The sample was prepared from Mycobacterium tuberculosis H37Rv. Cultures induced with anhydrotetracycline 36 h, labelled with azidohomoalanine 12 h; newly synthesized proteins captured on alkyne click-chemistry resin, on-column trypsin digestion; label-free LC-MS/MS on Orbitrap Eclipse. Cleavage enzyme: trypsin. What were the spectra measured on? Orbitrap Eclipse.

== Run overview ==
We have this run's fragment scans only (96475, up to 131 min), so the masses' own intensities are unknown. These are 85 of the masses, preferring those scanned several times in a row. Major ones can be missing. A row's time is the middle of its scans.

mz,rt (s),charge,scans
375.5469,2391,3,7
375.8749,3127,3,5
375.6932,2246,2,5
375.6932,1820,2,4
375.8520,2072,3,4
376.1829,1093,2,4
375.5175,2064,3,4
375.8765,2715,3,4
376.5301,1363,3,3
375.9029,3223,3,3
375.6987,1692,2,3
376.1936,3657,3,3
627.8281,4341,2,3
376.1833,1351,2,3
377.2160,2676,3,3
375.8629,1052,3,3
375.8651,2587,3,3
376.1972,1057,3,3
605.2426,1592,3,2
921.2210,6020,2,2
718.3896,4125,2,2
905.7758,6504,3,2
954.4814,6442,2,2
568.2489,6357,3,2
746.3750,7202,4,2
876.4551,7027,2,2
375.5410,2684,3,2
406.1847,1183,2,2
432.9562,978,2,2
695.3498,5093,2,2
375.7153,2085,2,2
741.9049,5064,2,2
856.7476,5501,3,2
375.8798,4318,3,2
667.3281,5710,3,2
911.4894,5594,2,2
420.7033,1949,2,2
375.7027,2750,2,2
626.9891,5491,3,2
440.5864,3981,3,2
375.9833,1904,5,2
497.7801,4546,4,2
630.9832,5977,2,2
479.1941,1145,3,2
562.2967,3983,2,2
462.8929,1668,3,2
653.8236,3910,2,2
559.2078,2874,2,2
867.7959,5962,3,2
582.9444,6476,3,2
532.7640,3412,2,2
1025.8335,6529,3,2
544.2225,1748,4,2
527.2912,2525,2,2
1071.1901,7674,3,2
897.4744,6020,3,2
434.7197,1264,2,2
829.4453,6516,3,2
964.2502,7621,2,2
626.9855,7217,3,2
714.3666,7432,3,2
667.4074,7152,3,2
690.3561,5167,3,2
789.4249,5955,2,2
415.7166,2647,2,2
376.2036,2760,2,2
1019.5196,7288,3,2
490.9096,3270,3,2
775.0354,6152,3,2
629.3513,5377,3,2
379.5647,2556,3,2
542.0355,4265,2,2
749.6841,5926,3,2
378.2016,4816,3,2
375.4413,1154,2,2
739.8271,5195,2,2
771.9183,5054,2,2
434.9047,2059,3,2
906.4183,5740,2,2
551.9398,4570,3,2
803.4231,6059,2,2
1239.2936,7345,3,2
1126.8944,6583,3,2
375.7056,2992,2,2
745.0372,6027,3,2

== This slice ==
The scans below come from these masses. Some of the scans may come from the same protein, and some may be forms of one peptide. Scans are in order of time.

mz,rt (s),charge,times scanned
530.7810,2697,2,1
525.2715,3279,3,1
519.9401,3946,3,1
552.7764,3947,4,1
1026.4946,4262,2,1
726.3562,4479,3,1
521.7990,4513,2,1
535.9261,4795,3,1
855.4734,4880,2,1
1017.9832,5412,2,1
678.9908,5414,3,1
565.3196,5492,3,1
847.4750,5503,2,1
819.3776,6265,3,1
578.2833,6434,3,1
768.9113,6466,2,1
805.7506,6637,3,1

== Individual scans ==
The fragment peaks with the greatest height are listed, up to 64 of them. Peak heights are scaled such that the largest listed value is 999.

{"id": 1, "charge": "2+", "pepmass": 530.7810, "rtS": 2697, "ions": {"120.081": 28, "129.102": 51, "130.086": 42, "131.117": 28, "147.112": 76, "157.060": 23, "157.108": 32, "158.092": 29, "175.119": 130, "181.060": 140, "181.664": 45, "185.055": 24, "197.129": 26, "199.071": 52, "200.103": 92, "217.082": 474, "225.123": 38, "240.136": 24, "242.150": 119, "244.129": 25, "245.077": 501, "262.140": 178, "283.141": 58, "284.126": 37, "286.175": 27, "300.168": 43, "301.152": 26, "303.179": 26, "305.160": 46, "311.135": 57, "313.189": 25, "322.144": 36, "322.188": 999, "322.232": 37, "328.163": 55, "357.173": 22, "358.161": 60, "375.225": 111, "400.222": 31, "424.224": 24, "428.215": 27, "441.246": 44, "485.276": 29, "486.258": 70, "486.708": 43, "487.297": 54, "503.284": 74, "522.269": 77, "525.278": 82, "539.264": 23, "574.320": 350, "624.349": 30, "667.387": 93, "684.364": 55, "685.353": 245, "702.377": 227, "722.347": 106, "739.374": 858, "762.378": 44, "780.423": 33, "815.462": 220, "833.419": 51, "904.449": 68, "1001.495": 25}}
Suggested sequence: RAAPEVDFR (almost certain, 99%)
Source protein: Quinolinate synthase (nadA, P9WJK1)
Matched peaks:
175.119 → y(1)
322.188 → y(2)
762.378 → y(6)
833.419 → y(7)
904.449 → y(8)
525.278 → b(5)
624.349 → b(6)
739.374 → b(7)
157.108 → y(1)-H2O
158.092 → y(1)-NH3
305.160 → y(2)-NH3
722.347 → b(7)-NH3
522.269 → precursor-NH3^2
240.136 → internal AAP
120.081 → immonium F
Likely interfering peptide: DELQAQIDK, 2+, precursor 530.27. Ions: y(1) 147.112, b(2) 245.077, y(2) 262.140, b(3) 358.161, y(3) 375.225, y(4) 503.284, y(5) 574.320, y(6) 702.377, y(7) 815.462

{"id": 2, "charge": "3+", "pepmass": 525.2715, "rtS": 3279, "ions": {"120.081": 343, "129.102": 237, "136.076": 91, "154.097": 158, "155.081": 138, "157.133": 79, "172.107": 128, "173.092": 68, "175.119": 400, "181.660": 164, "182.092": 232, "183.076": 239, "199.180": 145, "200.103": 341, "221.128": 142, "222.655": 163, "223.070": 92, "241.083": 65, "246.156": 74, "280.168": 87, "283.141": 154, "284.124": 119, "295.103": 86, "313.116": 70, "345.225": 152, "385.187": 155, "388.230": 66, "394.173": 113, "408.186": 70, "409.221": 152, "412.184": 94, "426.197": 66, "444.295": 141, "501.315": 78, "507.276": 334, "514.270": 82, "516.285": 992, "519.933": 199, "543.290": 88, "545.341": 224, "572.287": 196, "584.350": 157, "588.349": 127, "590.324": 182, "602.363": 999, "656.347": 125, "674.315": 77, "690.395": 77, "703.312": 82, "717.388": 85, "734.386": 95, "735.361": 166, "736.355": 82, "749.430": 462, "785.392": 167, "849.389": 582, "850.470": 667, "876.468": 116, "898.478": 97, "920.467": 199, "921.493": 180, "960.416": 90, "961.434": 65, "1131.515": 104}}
Suggested sequence: ILSTGGM(ox)LEAAHTTR (highly likely, 90%)
Source protein: Quinolinate synthase (nadA, P9WJK1)
Matched peaks:
175.119 → y(1)
514.270 → y(4)
656.347 → y(6)
785.392 → y(7)
898.478 → y(8)
674.315 → y(13)^2
199.180 → a(2)
Likely interfering peptide: QATFGTVVAR, 2+, precursor 525.29. Ions: b(2) 200.103, y(2) 246.156, y(3) 345.225, y(4) 444.295, y(5) 545.341, y(6) 602.363, y(7) 749.430

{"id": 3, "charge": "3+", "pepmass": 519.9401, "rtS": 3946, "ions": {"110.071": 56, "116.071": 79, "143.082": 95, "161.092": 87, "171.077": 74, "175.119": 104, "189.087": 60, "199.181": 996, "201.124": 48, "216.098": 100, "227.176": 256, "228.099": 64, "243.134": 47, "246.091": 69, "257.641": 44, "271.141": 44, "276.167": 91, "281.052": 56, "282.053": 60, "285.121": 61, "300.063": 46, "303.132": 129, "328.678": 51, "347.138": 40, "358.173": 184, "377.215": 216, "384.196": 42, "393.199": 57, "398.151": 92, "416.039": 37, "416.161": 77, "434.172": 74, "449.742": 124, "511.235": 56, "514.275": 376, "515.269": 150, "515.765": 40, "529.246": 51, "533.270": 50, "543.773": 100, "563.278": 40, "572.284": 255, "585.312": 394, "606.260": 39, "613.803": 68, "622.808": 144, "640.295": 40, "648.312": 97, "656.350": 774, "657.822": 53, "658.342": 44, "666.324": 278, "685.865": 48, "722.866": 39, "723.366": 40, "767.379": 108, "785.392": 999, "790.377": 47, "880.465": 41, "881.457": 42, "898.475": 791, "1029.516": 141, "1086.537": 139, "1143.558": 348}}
Compared with scan 2, this peptide measures about 15.99 Da lighter. The peaks in common include that scan's y(1), y(4), y(6), y(7) and y(8). Shifted by that mass, divided by the ion's charge: scan 2's y(13)^2 to 666.324.
Suggested sequence: ILSTGGMLEAAHTTR (almost certain, 99%)
Source protein: Quinolinate synthase (nadA, P9WJK1)
Matched peaks:
175.119 → y(1)
276.167 → y(2)
377.215 → y(3)
514.275 → y(4)
257.641 → y(4)^2
585.312 → y(5)
656.350 → y(6)
328.678 → y(6)^2
785.392 → y(7)
393.199 → y(7)^2
898.475 → y(8)
449.742 → y(8)^2
1029.516 → y(9)
1086.537 → y(10)
543.773 → y(10)^2
1143.558 → y(11)
572.284 → y(11)^2
622.808 → y(12)^2
666.324 → y(13)^2
722.866 → y(14)^2
227.176 → b(2)
767.379 → y(7)-H2O
384.196 → y(7)-H2O^2
880.465 → y(8)-H2O
881.457 → y(8)-NH3
563.278 → y(11)-H2O^2
613.803 → y(12)-H2O^2
199.181 → a(2)
143.082 → internal AA
161.092 → internal ST-CO
171.077 → internal ST-H2O
189.087 → internal ST
201.124 → internal LS
216.098 → internal TGG
243.134 → internal LE
246.091 → internal GGM
303.132 → internal STGG
347.138 → internal TGGM
110.071 → immonium H
723.366 → y(14)^2+i

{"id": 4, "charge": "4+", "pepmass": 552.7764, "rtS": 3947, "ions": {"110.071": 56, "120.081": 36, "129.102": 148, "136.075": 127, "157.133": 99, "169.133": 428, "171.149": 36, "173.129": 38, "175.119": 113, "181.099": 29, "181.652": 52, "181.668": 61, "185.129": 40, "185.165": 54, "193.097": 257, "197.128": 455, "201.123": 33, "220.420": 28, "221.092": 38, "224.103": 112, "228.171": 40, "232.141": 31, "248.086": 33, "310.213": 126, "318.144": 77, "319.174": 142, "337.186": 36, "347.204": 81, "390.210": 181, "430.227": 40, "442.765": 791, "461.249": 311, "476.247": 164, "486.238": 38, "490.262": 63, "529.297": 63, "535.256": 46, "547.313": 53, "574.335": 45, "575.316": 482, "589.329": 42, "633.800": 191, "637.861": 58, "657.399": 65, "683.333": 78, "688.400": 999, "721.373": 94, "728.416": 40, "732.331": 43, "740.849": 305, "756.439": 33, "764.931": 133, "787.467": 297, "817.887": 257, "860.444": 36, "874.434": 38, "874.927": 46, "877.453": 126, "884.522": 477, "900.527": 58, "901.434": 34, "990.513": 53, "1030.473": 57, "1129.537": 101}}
Suggested sequence: RC(cam)LVEGADEVHVDPGIAASGR (almost certain, 99%)
Source protein: Quinolinate synthase (nadA, P9WJK1)
Matched peaks:
175.119 → y(1)
232.141 → y(2)
319.174 → y(3)
390.210 → y(4)
461.249 → y(5)
574.335 → y(6)
728.416 → y(8)
430.227 → b(3)
529.297 → b(4)
901.434 → b(8)
1030.473 → b(9)
1129.537 → b(10)
633.800 → b(11)^2
683.333 → b(12)^2
740.849 → b(13)^2
817.887 → b(15)^2
874.434 → b(16)^2
732.331 → b(13)-NH3^2
110.071 → immonium H

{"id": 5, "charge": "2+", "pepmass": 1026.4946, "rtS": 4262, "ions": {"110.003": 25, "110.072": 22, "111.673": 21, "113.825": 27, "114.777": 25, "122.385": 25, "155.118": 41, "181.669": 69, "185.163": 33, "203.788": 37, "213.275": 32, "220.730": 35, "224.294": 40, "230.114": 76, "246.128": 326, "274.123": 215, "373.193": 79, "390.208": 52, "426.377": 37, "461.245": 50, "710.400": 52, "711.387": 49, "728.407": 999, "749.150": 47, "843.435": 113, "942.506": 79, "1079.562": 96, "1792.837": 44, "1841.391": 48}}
Relative to scan 4, this peptide measures about 156.10 Da lighter. Shared peaks include that scan's y(4), y(5) and y(8). Shifted by that mass: scan 4's b(3) to 274.123 (b(2) here), b(4) to 373.193 (b(3) here).
Suggested sequence: C(cam)LVEGADEVHVDPGIAASGR (highly likely, 90%)
Source protein: Quinolinate synthase (nadA, P9WJK1)
Matched peaks:
390.208 → y(4)
461.245 → y(5)
728.407 → y(8)
843.435 → y(9)
942.506 → y(10)
1079.562 → y(11)
274.123 → b(2)
373.193 → b(3)
710.400 → y(8)-H2O
711.387 → y(8)-NH3
246.128 → a(2)
230.114 → internal AAS
110.072 → immonium H

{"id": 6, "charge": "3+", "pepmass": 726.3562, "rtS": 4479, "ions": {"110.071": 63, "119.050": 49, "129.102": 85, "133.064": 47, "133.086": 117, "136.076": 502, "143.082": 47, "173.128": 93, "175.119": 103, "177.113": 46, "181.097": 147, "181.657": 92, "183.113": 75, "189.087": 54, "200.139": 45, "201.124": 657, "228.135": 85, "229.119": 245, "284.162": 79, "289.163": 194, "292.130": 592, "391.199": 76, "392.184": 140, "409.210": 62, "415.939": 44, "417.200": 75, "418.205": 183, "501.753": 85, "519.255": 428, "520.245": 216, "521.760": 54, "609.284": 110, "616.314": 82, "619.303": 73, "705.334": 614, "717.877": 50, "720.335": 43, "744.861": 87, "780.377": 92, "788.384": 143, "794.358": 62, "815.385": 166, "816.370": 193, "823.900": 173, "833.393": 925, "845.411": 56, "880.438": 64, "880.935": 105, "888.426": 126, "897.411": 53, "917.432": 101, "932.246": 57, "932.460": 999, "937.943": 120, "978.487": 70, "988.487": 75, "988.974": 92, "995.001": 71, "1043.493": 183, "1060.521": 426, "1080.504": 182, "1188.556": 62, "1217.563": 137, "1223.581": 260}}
Suggested sequence: STIDISAGTIHYEATGPETGR at M+1 (highly likely, 90%)
Matched peaks:
175.119 → y(1)
616.314 → y(6)
788.384 → y(8)
917.432 → y(9)
1080.504 → y(10)
1217.563 → y(11)
609.284 → y(11)^2
744.861 → y(14)^2
780.377 → y(15)^2
823.900 → y(16)^2
880.438 → y(17)^2
937.943 → y(18)^2
189.087 → b(2)
417.200 → b(4)
815.385 → y(16)-NH3^2
284.162 → b(3)-H2O
110.071 → immonium H
136.076 → immonium Y
880.935 → y(17)^2+i

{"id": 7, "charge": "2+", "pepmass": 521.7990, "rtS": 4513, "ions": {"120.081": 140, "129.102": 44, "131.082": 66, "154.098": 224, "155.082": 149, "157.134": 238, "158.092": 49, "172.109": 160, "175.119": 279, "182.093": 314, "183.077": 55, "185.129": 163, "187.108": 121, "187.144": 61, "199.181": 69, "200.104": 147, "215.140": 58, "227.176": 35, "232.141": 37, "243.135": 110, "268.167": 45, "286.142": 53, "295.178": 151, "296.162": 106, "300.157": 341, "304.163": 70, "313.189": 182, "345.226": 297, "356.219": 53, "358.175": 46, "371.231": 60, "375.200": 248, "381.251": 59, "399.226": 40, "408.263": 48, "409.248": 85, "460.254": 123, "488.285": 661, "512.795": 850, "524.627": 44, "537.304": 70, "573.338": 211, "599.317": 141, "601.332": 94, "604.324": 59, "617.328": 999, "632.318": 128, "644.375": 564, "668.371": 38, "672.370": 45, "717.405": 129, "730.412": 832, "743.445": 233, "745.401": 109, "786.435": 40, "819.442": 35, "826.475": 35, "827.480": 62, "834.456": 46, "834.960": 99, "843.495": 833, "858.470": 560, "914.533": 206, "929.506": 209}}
Suggested sequence: LADVALDIGR (almost certain, 99%)
Source protein: Protein Rv0740 (Rv0740, O53803)
Matched peaks:
175.119 → y(1)
232.141 → y(2)
345.226 → y(3)
460.254 → y(4)
573.338 → y(5)
644.375 → y(6)
743.445 → y(7)
858.470 → y(8)
929.506 → y(9)
185.129 → b(2)
300.157 → b(3)
399.226 → b(4)
158.092 → y(1)-NH3
157.134 → a(2)
371.231 → a(4)
512.795 → precursor-H2O^2
286.142 → internal ADV
Likely interfering peptide: QALLELAER, 2+, precursor 521.80. Ions: b(2) 200.104, y(2) 304.163, b(3) 313.189, y(3) 375.200, y(4) 488.285, y(5) 617.328, y(6) 730.412, y(7) 843.495, y(8) 914.533

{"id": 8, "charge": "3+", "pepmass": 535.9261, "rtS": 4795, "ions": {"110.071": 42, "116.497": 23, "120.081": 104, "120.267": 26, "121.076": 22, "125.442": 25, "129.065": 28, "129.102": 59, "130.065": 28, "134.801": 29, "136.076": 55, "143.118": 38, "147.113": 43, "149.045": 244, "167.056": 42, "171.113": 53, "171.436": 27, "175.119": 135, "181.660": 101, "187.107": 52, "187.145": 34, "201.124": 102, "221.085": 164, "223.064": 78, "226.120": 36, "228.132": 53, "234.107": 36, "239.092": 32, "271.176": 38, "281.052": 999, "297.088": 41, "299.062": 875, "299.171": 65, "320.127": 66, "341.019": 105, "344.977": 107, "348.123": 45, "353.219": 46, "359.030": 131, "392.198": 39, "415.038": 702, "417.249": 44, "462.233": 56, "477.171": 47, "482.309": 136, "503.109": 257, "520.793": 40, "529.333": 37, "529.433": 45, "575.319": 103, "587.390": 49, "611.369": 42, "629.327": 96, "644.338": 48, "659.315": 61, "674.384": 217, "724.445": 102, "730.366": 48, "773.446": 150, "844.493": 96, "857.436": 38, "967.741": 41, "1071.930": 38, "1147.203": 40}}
Suggested sequence: unknown

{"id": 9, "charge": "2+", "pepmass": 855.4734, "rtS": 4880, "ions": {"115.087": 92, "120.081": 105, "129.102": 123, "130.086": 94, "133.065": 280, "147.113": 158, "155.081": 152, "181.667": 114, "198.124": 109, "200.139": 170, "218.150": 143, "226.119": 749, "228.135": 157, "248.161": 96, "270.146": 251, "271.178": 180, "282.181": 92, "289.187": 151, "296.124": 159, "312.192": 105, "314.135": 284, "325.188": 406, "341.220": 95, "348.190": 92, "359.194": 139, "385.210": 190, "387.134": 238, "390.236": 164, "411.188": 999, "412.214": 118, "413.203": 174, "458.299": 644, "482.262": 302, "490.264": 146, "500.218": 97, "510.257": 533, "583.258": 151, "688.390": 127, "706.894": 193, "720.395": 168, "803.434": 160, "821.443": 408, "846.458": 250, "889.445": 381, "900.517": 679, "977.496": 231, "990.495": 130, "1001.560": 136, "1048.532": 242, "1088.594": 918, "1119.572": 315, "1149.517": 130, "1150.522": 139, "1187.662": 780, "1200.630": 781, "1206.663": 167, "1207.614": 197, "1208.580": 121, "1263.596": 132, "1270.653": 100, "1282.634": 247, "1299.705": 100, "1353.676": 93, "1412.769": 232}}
Suggested sequence: QVLVATEVGM(ox)LHQLR (about even, 45%)
Source protein: Quinolinate synthase (nadA, P9WJK1), if the peptide is right
Matched peaks:
1270.653 → y(11)
228.135 → b(2)
341.220 → b(3)
271.178 → y(2)-NH3
1206.663 → y(11)-CH4SO
200.139 → a(2)
846.458 → precursor-H2O^2

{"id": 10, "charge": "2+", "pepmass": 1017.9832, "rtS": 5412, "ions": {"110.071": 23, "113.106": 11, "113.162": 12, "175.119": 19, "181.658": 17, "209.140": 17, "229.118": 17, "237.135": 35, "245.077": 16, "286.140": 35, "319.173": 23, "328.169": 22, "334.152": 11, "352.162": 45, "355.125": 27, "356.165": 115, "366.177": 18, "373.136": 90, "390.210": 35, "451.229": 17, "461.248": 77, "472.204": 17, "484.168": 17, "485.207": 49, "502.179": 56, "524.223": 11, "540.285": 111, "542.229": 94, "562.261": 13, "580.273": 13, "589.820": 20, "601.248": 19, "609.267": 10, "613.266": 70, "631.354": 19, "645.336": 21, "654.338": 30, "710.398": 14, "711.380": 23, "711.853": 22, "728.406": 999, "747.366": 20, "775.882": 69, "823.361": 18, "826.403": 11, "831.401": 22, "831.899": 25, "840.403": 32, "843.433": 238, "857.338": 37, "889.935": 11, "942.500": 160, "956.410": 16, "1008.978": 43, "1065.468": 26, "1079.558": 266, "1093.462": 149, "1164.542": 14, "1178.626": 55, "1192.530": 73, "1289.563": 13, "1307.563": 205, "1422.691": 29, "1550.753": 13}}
Relative to scan 5, the neutral mass is about 17.02 Da lighter. The peaks in common include scan 5's y(4), y(5), y(8), y(9), y(10) and y(11). Shifted by that mass: scan 5's b(3) to 356.165.
Suggested sequence: C(pyrocam)LVEGADEVHVDPGIAASGR (more likely than not, 75%)
Source protein: Quinolinate synthase (nadA, P9WJK1), if the peptide is right
Matched peaks:
175.119 → y(1)
319.173 → y(3)
390.210 → y(4)
461.248 → y(5)
631.354 → y(7)
728.406 → y(8)
843.433 → y(9)
942.500 → y(10)
1079.558 → y(11)
540.285 → y(11)^2
1178.626 → y(12)
589.820 → y(12)^2
654.338 → y(13)^2
1422.691 → y(14)
711.853 → y(14)^2
747.366 → y(15)^2
1550.753 → y(16)
775.882 → y(16)^2
840.403 → y(17)^2
889.935 → y(18)^2
356.165 → b(3)
485.207 → b(4)
542.229 → b(5)
613.266 → b(6)
857.338 → b(8)
956.410 → b(9)
1093.462 → b(10)
1192.530 → b(11)
1307.563 → b(12)
710.398 → y(8)-H2O
711.380 → y(8)-NH3
826.403 → y(9)-NH3
645.336 → y(13)-H2O^2
831.401 → y(17)-H2O^2
831.899 → y(17)-NH3^2
524.223 → b(5)-H2O
328.169 → a(3)
1065.468 → a(10)
1164.542 → a(11)
1008.978 → precursor-H2O^2
209.140 → internal VH-CO
229.118 → internal VE
237.135 → internal VH
245.077 → internal DE
286.140 → internal VEG
352.162 → internal HVD
366.177 → internal EVH
373.136 → internal EGAD
451.229 → internal VHVD
110.071 → immonium H

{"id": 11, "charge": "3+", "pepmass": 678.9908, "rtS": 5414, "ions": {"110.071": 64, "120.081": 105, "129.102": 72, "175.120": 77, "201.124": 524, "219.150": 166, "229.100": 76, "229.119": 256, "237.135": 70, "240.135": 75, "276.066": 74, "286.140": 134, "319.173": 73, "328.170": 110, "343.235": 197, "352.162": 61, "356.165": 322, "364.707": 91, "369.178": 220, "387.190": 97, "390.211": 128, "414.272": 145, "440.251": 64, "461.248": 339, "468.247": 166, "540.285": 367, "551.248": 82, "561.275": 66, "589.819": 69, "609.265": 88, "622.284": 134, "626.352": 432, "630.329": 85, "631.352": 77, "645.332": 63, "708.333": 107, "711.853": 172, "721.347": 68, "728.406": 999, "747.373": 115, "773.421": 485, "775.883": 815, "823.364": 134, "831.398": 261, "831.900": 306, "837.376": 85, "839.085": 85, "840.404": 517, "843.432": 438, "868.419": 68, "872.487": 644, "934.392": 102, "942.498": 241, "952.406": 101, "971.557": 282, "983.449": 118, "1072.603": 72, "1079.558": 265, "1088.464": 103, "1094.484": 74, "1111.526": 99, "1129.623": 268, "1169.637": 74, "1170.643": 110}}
Compared with scan 5, the neutral mass is about 17.02 Da lighter. Shared peaks include that scan's y(4), y(5), y(8), y(9), y(10) and y(11). Moved by the same mass: scan 5's b(3) to 356.165.
Suggested sequence: C(pyrocam)LVEGADEVHVDPGIAASGR (more likely than not, 70%)
Source protein: Quinolinate synthase (nadA, P9WJK1), if the peptide is right
Matched peaks:
175.120 → y(1)
319.173 → y(3)
390.211 → y(4)
461.248 → y(5)
631.352 → y(7)
728.406 → y(8)
364.707 → y(8)^2
843.432 → y(9)
942.498 → y(10)
1079.558 → y(11)
540.285 → y(11)^2
589.819 → y(12)^2
711.853 → y(14)^2
747.373 → y(15)^2
775.883 → y(16)^2
840.404 → y(17)^2
356.165 → b(3)
645.332 → y(13)-H2O^2
831.398 → y(17)-H2O^2
831.900 → y(17)-NH3^2
229.100 → a(2)
328.170 → a(3)
201.124 → internal VE-CO
229.119 → internal VE
237.135 → internal VH
286.140 → internal VEG
352.162 → internal HVD
369.178 → internal VDPG
110.071 → immonium H

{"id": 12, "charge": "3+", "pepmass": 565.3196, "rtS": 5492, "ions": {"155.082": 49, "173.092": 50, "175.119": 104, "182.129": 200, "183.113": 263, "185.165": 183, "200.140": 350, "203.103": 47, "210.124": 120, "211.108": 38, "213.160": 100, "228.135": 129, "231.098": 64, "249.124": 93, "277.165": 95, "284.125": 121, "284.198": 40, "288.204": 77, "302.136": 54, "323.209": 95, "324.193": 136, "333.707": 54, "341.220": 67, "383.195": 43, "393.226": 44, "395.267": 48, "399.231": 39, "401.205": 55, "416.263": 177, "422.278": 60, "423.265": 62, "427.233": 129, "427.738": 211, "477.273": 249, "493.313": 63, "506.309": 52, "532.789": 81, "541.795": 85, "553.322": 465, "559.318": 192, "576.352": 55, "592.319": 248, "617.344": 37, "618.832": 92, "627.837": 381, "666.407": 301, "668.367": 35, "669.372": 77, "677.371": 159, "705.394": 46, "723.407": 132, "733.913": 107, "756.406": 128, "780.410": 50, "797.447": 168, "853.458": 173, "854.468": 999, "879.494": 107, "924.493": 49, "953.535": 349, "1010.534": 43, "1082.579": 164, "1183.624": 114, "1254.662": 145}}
Suggested sequence: QVLVATEVGMLHQLR (almost certain, 99%)
Source protein: Quinolinate synthase (nadA, P9WJK1)
Matched peaks:
175.119 → y(1)
288.204 → y(2)
416.263 → y(3)
553.322 → y(4)
277.165 → y(4)^2
666.407 → y(5)
333.707 → y(5)^2
797.447 → y(6)
399.231 → y(6)^2
854.468 → y(7)
427.738 → y(7)^2
953.535 → y(8)
477.273 → y(8)^2
1082.579 → y(9)
541.795 → y(9)^2
1183.624 → y(10)
592.319 → y(10)^2
1254.662 → y(11)
627.837 → y(11)^2
677.371 → y(12)^2
733.913 → y(13)^2
228.135 → b(2)
341.220 → b(3)
532.789 → y(9)-H2O^2
618.832 → y(11)-H2O^2
668.367 → y(12)-H2O^2
210.124 → b(2)-H2O
211.108 → b(2)-NH3
323.209 → b(3)-H2O
324.193 → b(3)-NH3
422.278 → b(4)-H2O
423.265 → b(4)-NH3
493.313 → b(5)-H2O
723.407 → b(7)-H2O
879.494 → b(9)-H2O
1010.534 → b(10)-H2O
200.140 → a(2)
559.318 → precursor-H2O^3
155.082 → internal AT-H2O
173.092 → internal AT
185.165 → internal VL-CO
203.103 → internal TE-CO
213.160 → internal VL
231.098 → internal TE
284.125 → internal ATE-H2O
284.198 → internal LVA
302.136 → internal ATE
401.205 → internal VATE

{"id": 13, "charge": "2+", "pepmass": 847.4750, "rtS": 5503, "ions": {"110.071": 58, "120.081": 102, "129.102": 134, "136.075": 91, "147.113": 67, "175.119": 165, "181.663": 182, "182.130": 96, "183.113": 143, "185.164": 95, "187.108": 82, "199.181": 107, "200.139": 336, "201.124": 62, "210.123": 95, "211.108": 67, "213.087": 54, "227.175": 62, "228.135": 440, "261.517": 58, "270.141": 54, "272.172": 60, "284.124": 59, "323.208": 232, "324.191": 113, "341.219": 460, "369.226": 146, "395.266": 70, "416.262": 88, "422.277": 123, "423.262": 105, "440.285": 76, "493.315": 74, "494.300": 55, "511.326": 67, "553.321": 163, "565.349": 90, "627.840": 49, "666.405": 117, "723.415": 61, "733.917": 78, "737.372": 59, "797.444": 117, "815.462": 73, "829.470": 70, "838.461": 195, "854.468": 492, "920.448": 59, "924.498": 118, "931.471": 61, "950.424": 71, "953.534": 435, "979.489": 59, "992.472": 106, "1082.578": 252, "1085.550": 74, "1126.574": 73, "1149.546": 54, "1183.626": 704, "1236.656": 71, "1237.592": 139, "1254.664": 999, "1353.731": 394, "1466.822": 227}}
The same neutral mass as scan 12, in a different charge state and at about the same time. The peaks in common include that scan's y(6), y(7), y(8), y(9), y(10), y(11), y(11)^2 and y(13)^2.
Suggested sequence: QVLVATEVGMLHQLR (almost certain, 99%)
Source protein: Quinolinate synthase (nadA, P9WJK1)
Matched peaks:
175.119 → y(1)
416.262 → y(3)
553.321 → y(4)
666.405 → y(5)
797.444 → y(6)
854.468 → y(7)
953.534 → y(8)
1082.578 → y(9)
1183.626 → y(10)
1254.664 → y(11)
627.840 → y(11)^2
1353.731 → y(12)
1466.822 → y(13)
733.917 → y(13)^2
228.135 → b(2)
341.219 → b(3)
440.285 → b(4)
511.326 → b(5)
1236.656 → y(11)-H2O
210.123 → b(2)-H2O
211.108 → b(2)-NH3
323.208 → b(3)-H2O
324.191 → b(3)-NH3
422.277 → b(4)-H2O
423.262 → b(4)-NH3
493.315 → b(5)-H2O
494.300 → b(5)-NH3
200.139 → a(2)
110.071 → immonium H

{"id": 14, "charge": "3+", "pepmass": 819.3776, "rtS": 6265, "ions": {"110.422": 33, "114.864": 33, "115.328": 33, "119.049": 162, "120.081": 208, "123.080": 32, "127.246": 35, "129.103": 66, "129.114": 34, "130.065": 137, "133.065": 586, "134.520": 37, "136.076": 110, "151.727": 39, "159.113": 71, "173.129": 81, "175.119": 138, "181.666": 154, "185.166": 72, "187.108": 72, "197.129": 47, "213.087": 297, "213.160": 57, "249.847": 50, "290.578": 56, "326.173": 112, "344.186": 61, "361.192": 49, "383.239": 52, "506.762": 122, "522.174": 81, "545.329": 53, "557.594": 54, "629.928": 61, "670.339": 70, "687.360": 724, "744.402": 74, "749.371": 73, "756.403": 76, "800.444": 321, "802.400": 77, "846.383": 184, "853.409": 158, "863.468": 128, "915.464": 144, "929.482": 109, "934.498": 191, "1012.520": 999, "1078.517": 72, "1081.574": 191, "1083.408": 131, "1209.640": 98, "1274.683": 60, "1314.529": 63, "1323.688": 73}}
Suggested sequence: SVGC(cam)SAYENDFTLPDIPTQWR (highly likely, 90%)
Source protein: Protein Rv0740 (Rv0740, O53803)
Matched peaks:
175.119 → y(1)
361.192 → y(2)
687.360 → y(5)
344.186 → y(5)^2
800.444 → y(6)
915.464 → y(7)
1012.520 → y(8)
506.762 → y(8)^2
187.108 → b(2)
1083.408 → b(10)
670.339 → y(5)-NH3
1209.640 → y(10)-NH3
159.113 → a(2)
213.087 → internal PD
326.173 → internal LPD
120.081 → immonium F
129.114 → immonium R
136.076 → immonium Y

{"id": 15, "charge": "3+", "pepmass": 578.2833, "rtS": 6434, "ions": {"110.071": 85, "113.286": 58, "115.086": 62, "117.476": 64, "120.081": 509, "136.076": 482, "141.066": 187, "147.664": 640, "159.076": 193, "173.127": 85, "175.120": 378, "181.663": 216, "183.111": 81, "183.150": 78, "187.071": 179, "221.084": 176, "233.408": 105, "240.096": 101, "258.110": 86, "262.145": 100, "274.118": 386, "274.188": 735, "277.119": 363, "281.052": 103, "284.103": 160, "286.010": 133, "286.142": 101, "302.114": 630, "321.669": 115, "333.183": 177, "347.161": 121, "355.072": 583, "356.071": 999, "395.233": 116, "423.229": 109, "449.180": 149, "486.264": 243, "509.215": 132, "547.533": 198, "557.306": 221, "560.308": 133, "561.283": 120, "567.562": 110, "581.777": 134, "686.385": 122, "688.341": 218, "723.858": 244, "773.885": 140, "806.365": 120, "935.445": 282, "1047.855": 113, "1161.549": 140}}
Suggested sequence: none found

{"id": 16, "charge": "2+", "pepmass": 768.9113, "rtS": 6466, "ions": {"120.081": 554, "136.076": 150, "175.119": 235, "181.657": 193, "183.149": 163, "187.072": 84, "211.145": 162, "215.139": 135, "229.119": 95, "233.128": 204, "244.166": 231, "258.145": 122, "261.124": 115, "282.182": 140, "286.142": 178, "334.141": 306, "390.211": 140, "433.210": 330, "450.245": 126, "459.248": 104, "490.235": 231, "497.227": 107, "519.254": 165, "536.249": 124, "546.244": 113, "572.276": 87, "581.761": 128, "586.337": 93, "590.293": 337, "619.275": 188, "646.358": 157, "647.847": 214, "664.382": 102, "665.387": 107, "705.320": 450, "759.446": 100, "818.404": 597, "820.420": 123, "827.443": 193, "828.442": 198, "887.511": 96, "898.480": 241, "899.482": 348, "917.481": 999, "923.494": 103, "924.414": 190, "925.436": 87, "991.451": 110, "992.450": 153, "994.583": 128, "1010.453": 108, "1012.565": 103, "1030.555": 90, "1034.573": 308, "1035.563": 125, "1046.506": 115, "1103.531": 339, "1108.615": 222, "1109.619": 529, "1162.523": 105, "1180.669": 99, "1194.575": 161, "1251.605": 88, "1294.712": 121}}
Suggested sequence: LEPYFQISAMLPK (almost certain, 99%)
Source protein: Protein Rv0740 (Rv0740, O53803)
Matched peaks:
244.166 → y(2)
646.358 → y(6)
759.446 → y(7)
887.511 → y(8)
1034.573 → y(9)
647.847 → y(11)^2
215.139 → a(2)
120.081 → immonium F
136.076 → immonium Y

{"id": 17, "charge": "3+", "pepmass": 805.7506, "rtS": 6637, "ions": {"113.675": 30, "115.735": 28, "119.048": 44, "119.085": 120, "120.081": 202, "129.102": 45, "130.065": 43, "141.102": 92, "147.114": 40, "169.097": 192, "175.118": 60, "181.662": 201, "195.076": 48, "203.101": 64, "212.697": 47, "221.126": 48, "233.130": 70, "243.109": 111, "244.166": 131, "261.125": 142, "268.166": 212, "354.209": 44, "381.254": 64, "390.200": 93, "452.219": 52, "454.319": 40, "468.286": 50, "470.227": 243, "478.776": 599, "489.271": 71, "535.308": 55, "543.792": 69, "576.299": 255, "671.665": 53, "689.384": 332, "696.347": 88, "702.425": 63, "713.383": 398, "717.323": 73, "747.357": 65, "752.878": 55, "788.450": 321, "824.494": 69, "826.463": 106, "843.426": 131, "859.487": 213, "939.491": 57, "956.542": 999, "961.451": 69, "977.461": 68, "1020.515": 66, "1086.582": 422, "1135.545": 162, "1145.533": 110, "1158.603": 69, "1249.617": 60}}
Suggested sequence: NQPLGWYTQGLAPYLPGLSDPK (highly likely, 90%)
Source protein: Protein Rv0740 (Rv0740, O53803)
Matched peaks:
147.114 → y(1)
244.166 → y(2)
713.383 → y(7)
826.463 → y(8)
1086.582 → y(10)
543.792 → y(10)^2
243.109 → b(2)
696.347 → b(6)
1145.533 → b(10)
129.102 → y(1)-H2O

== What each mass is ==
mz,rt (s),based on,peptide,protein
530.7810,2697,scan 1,RAAPEVDFR,nadA
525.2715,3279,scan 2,ILSTGGM(ox)LEAAHTTR,nadA
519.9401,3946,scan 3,ILSTGGMLEAAHTTR,nadA
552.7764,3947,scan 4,RC(cam)LVEGADEVHVDPGIAASGR,nadA
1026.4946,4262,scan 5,C(cam)LVEGADEVHVDPGIAASGR,nadA
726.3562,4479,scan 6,STIDISAGTIHYEATGPETGR at M+1,-
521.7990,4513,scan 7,LADVALDIGR,Rv0740
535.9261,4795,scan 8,unknown,-
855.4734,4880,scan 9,QVLVATEVGM(ox)LHQLR (only a guess),"nadA, if the peptide is right"
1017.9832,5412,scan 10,C(pyrocam)LVEGADEVHVDPGIAASGR (uncertain),"nadA, if the peptide is right"
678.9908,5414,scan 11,C(pyrocam)LVEGADEVHVDPGIAASGR (uncertain),"nadA, if the peptide is right"
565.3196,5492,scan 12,QVLVATEVGMLHQLR,nadA
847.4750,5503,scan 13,QVLVATEVGMLHQLR,nadA
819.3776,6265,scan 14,SVGC(cam)SAYENDFTLPDIPTQWR,Rv0740
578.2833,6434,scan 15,unknown,-
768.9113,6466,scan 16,LEPYFQISAMLPK,Rv0740
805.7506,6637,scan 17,NQPLGWYTQGLAPYLPGLSDPK,Rv0740

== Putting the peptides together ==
- Scans 1, 2, 3, 4, 5, 12 and 13: 5 peptides of Quinolinate synthase (nadA, P9WJK1). These scans cover residues 252-266, 269-292 and 313-333 of its 349 residues. Scans 9, 10 and 11 may belong here too.
- Scans 7, 14, 16 and 17: 4 peptides of Protein Rv0740 (Rv0740, O53803). These scans cover residues 19-31 and 145-197 of its 202 residues.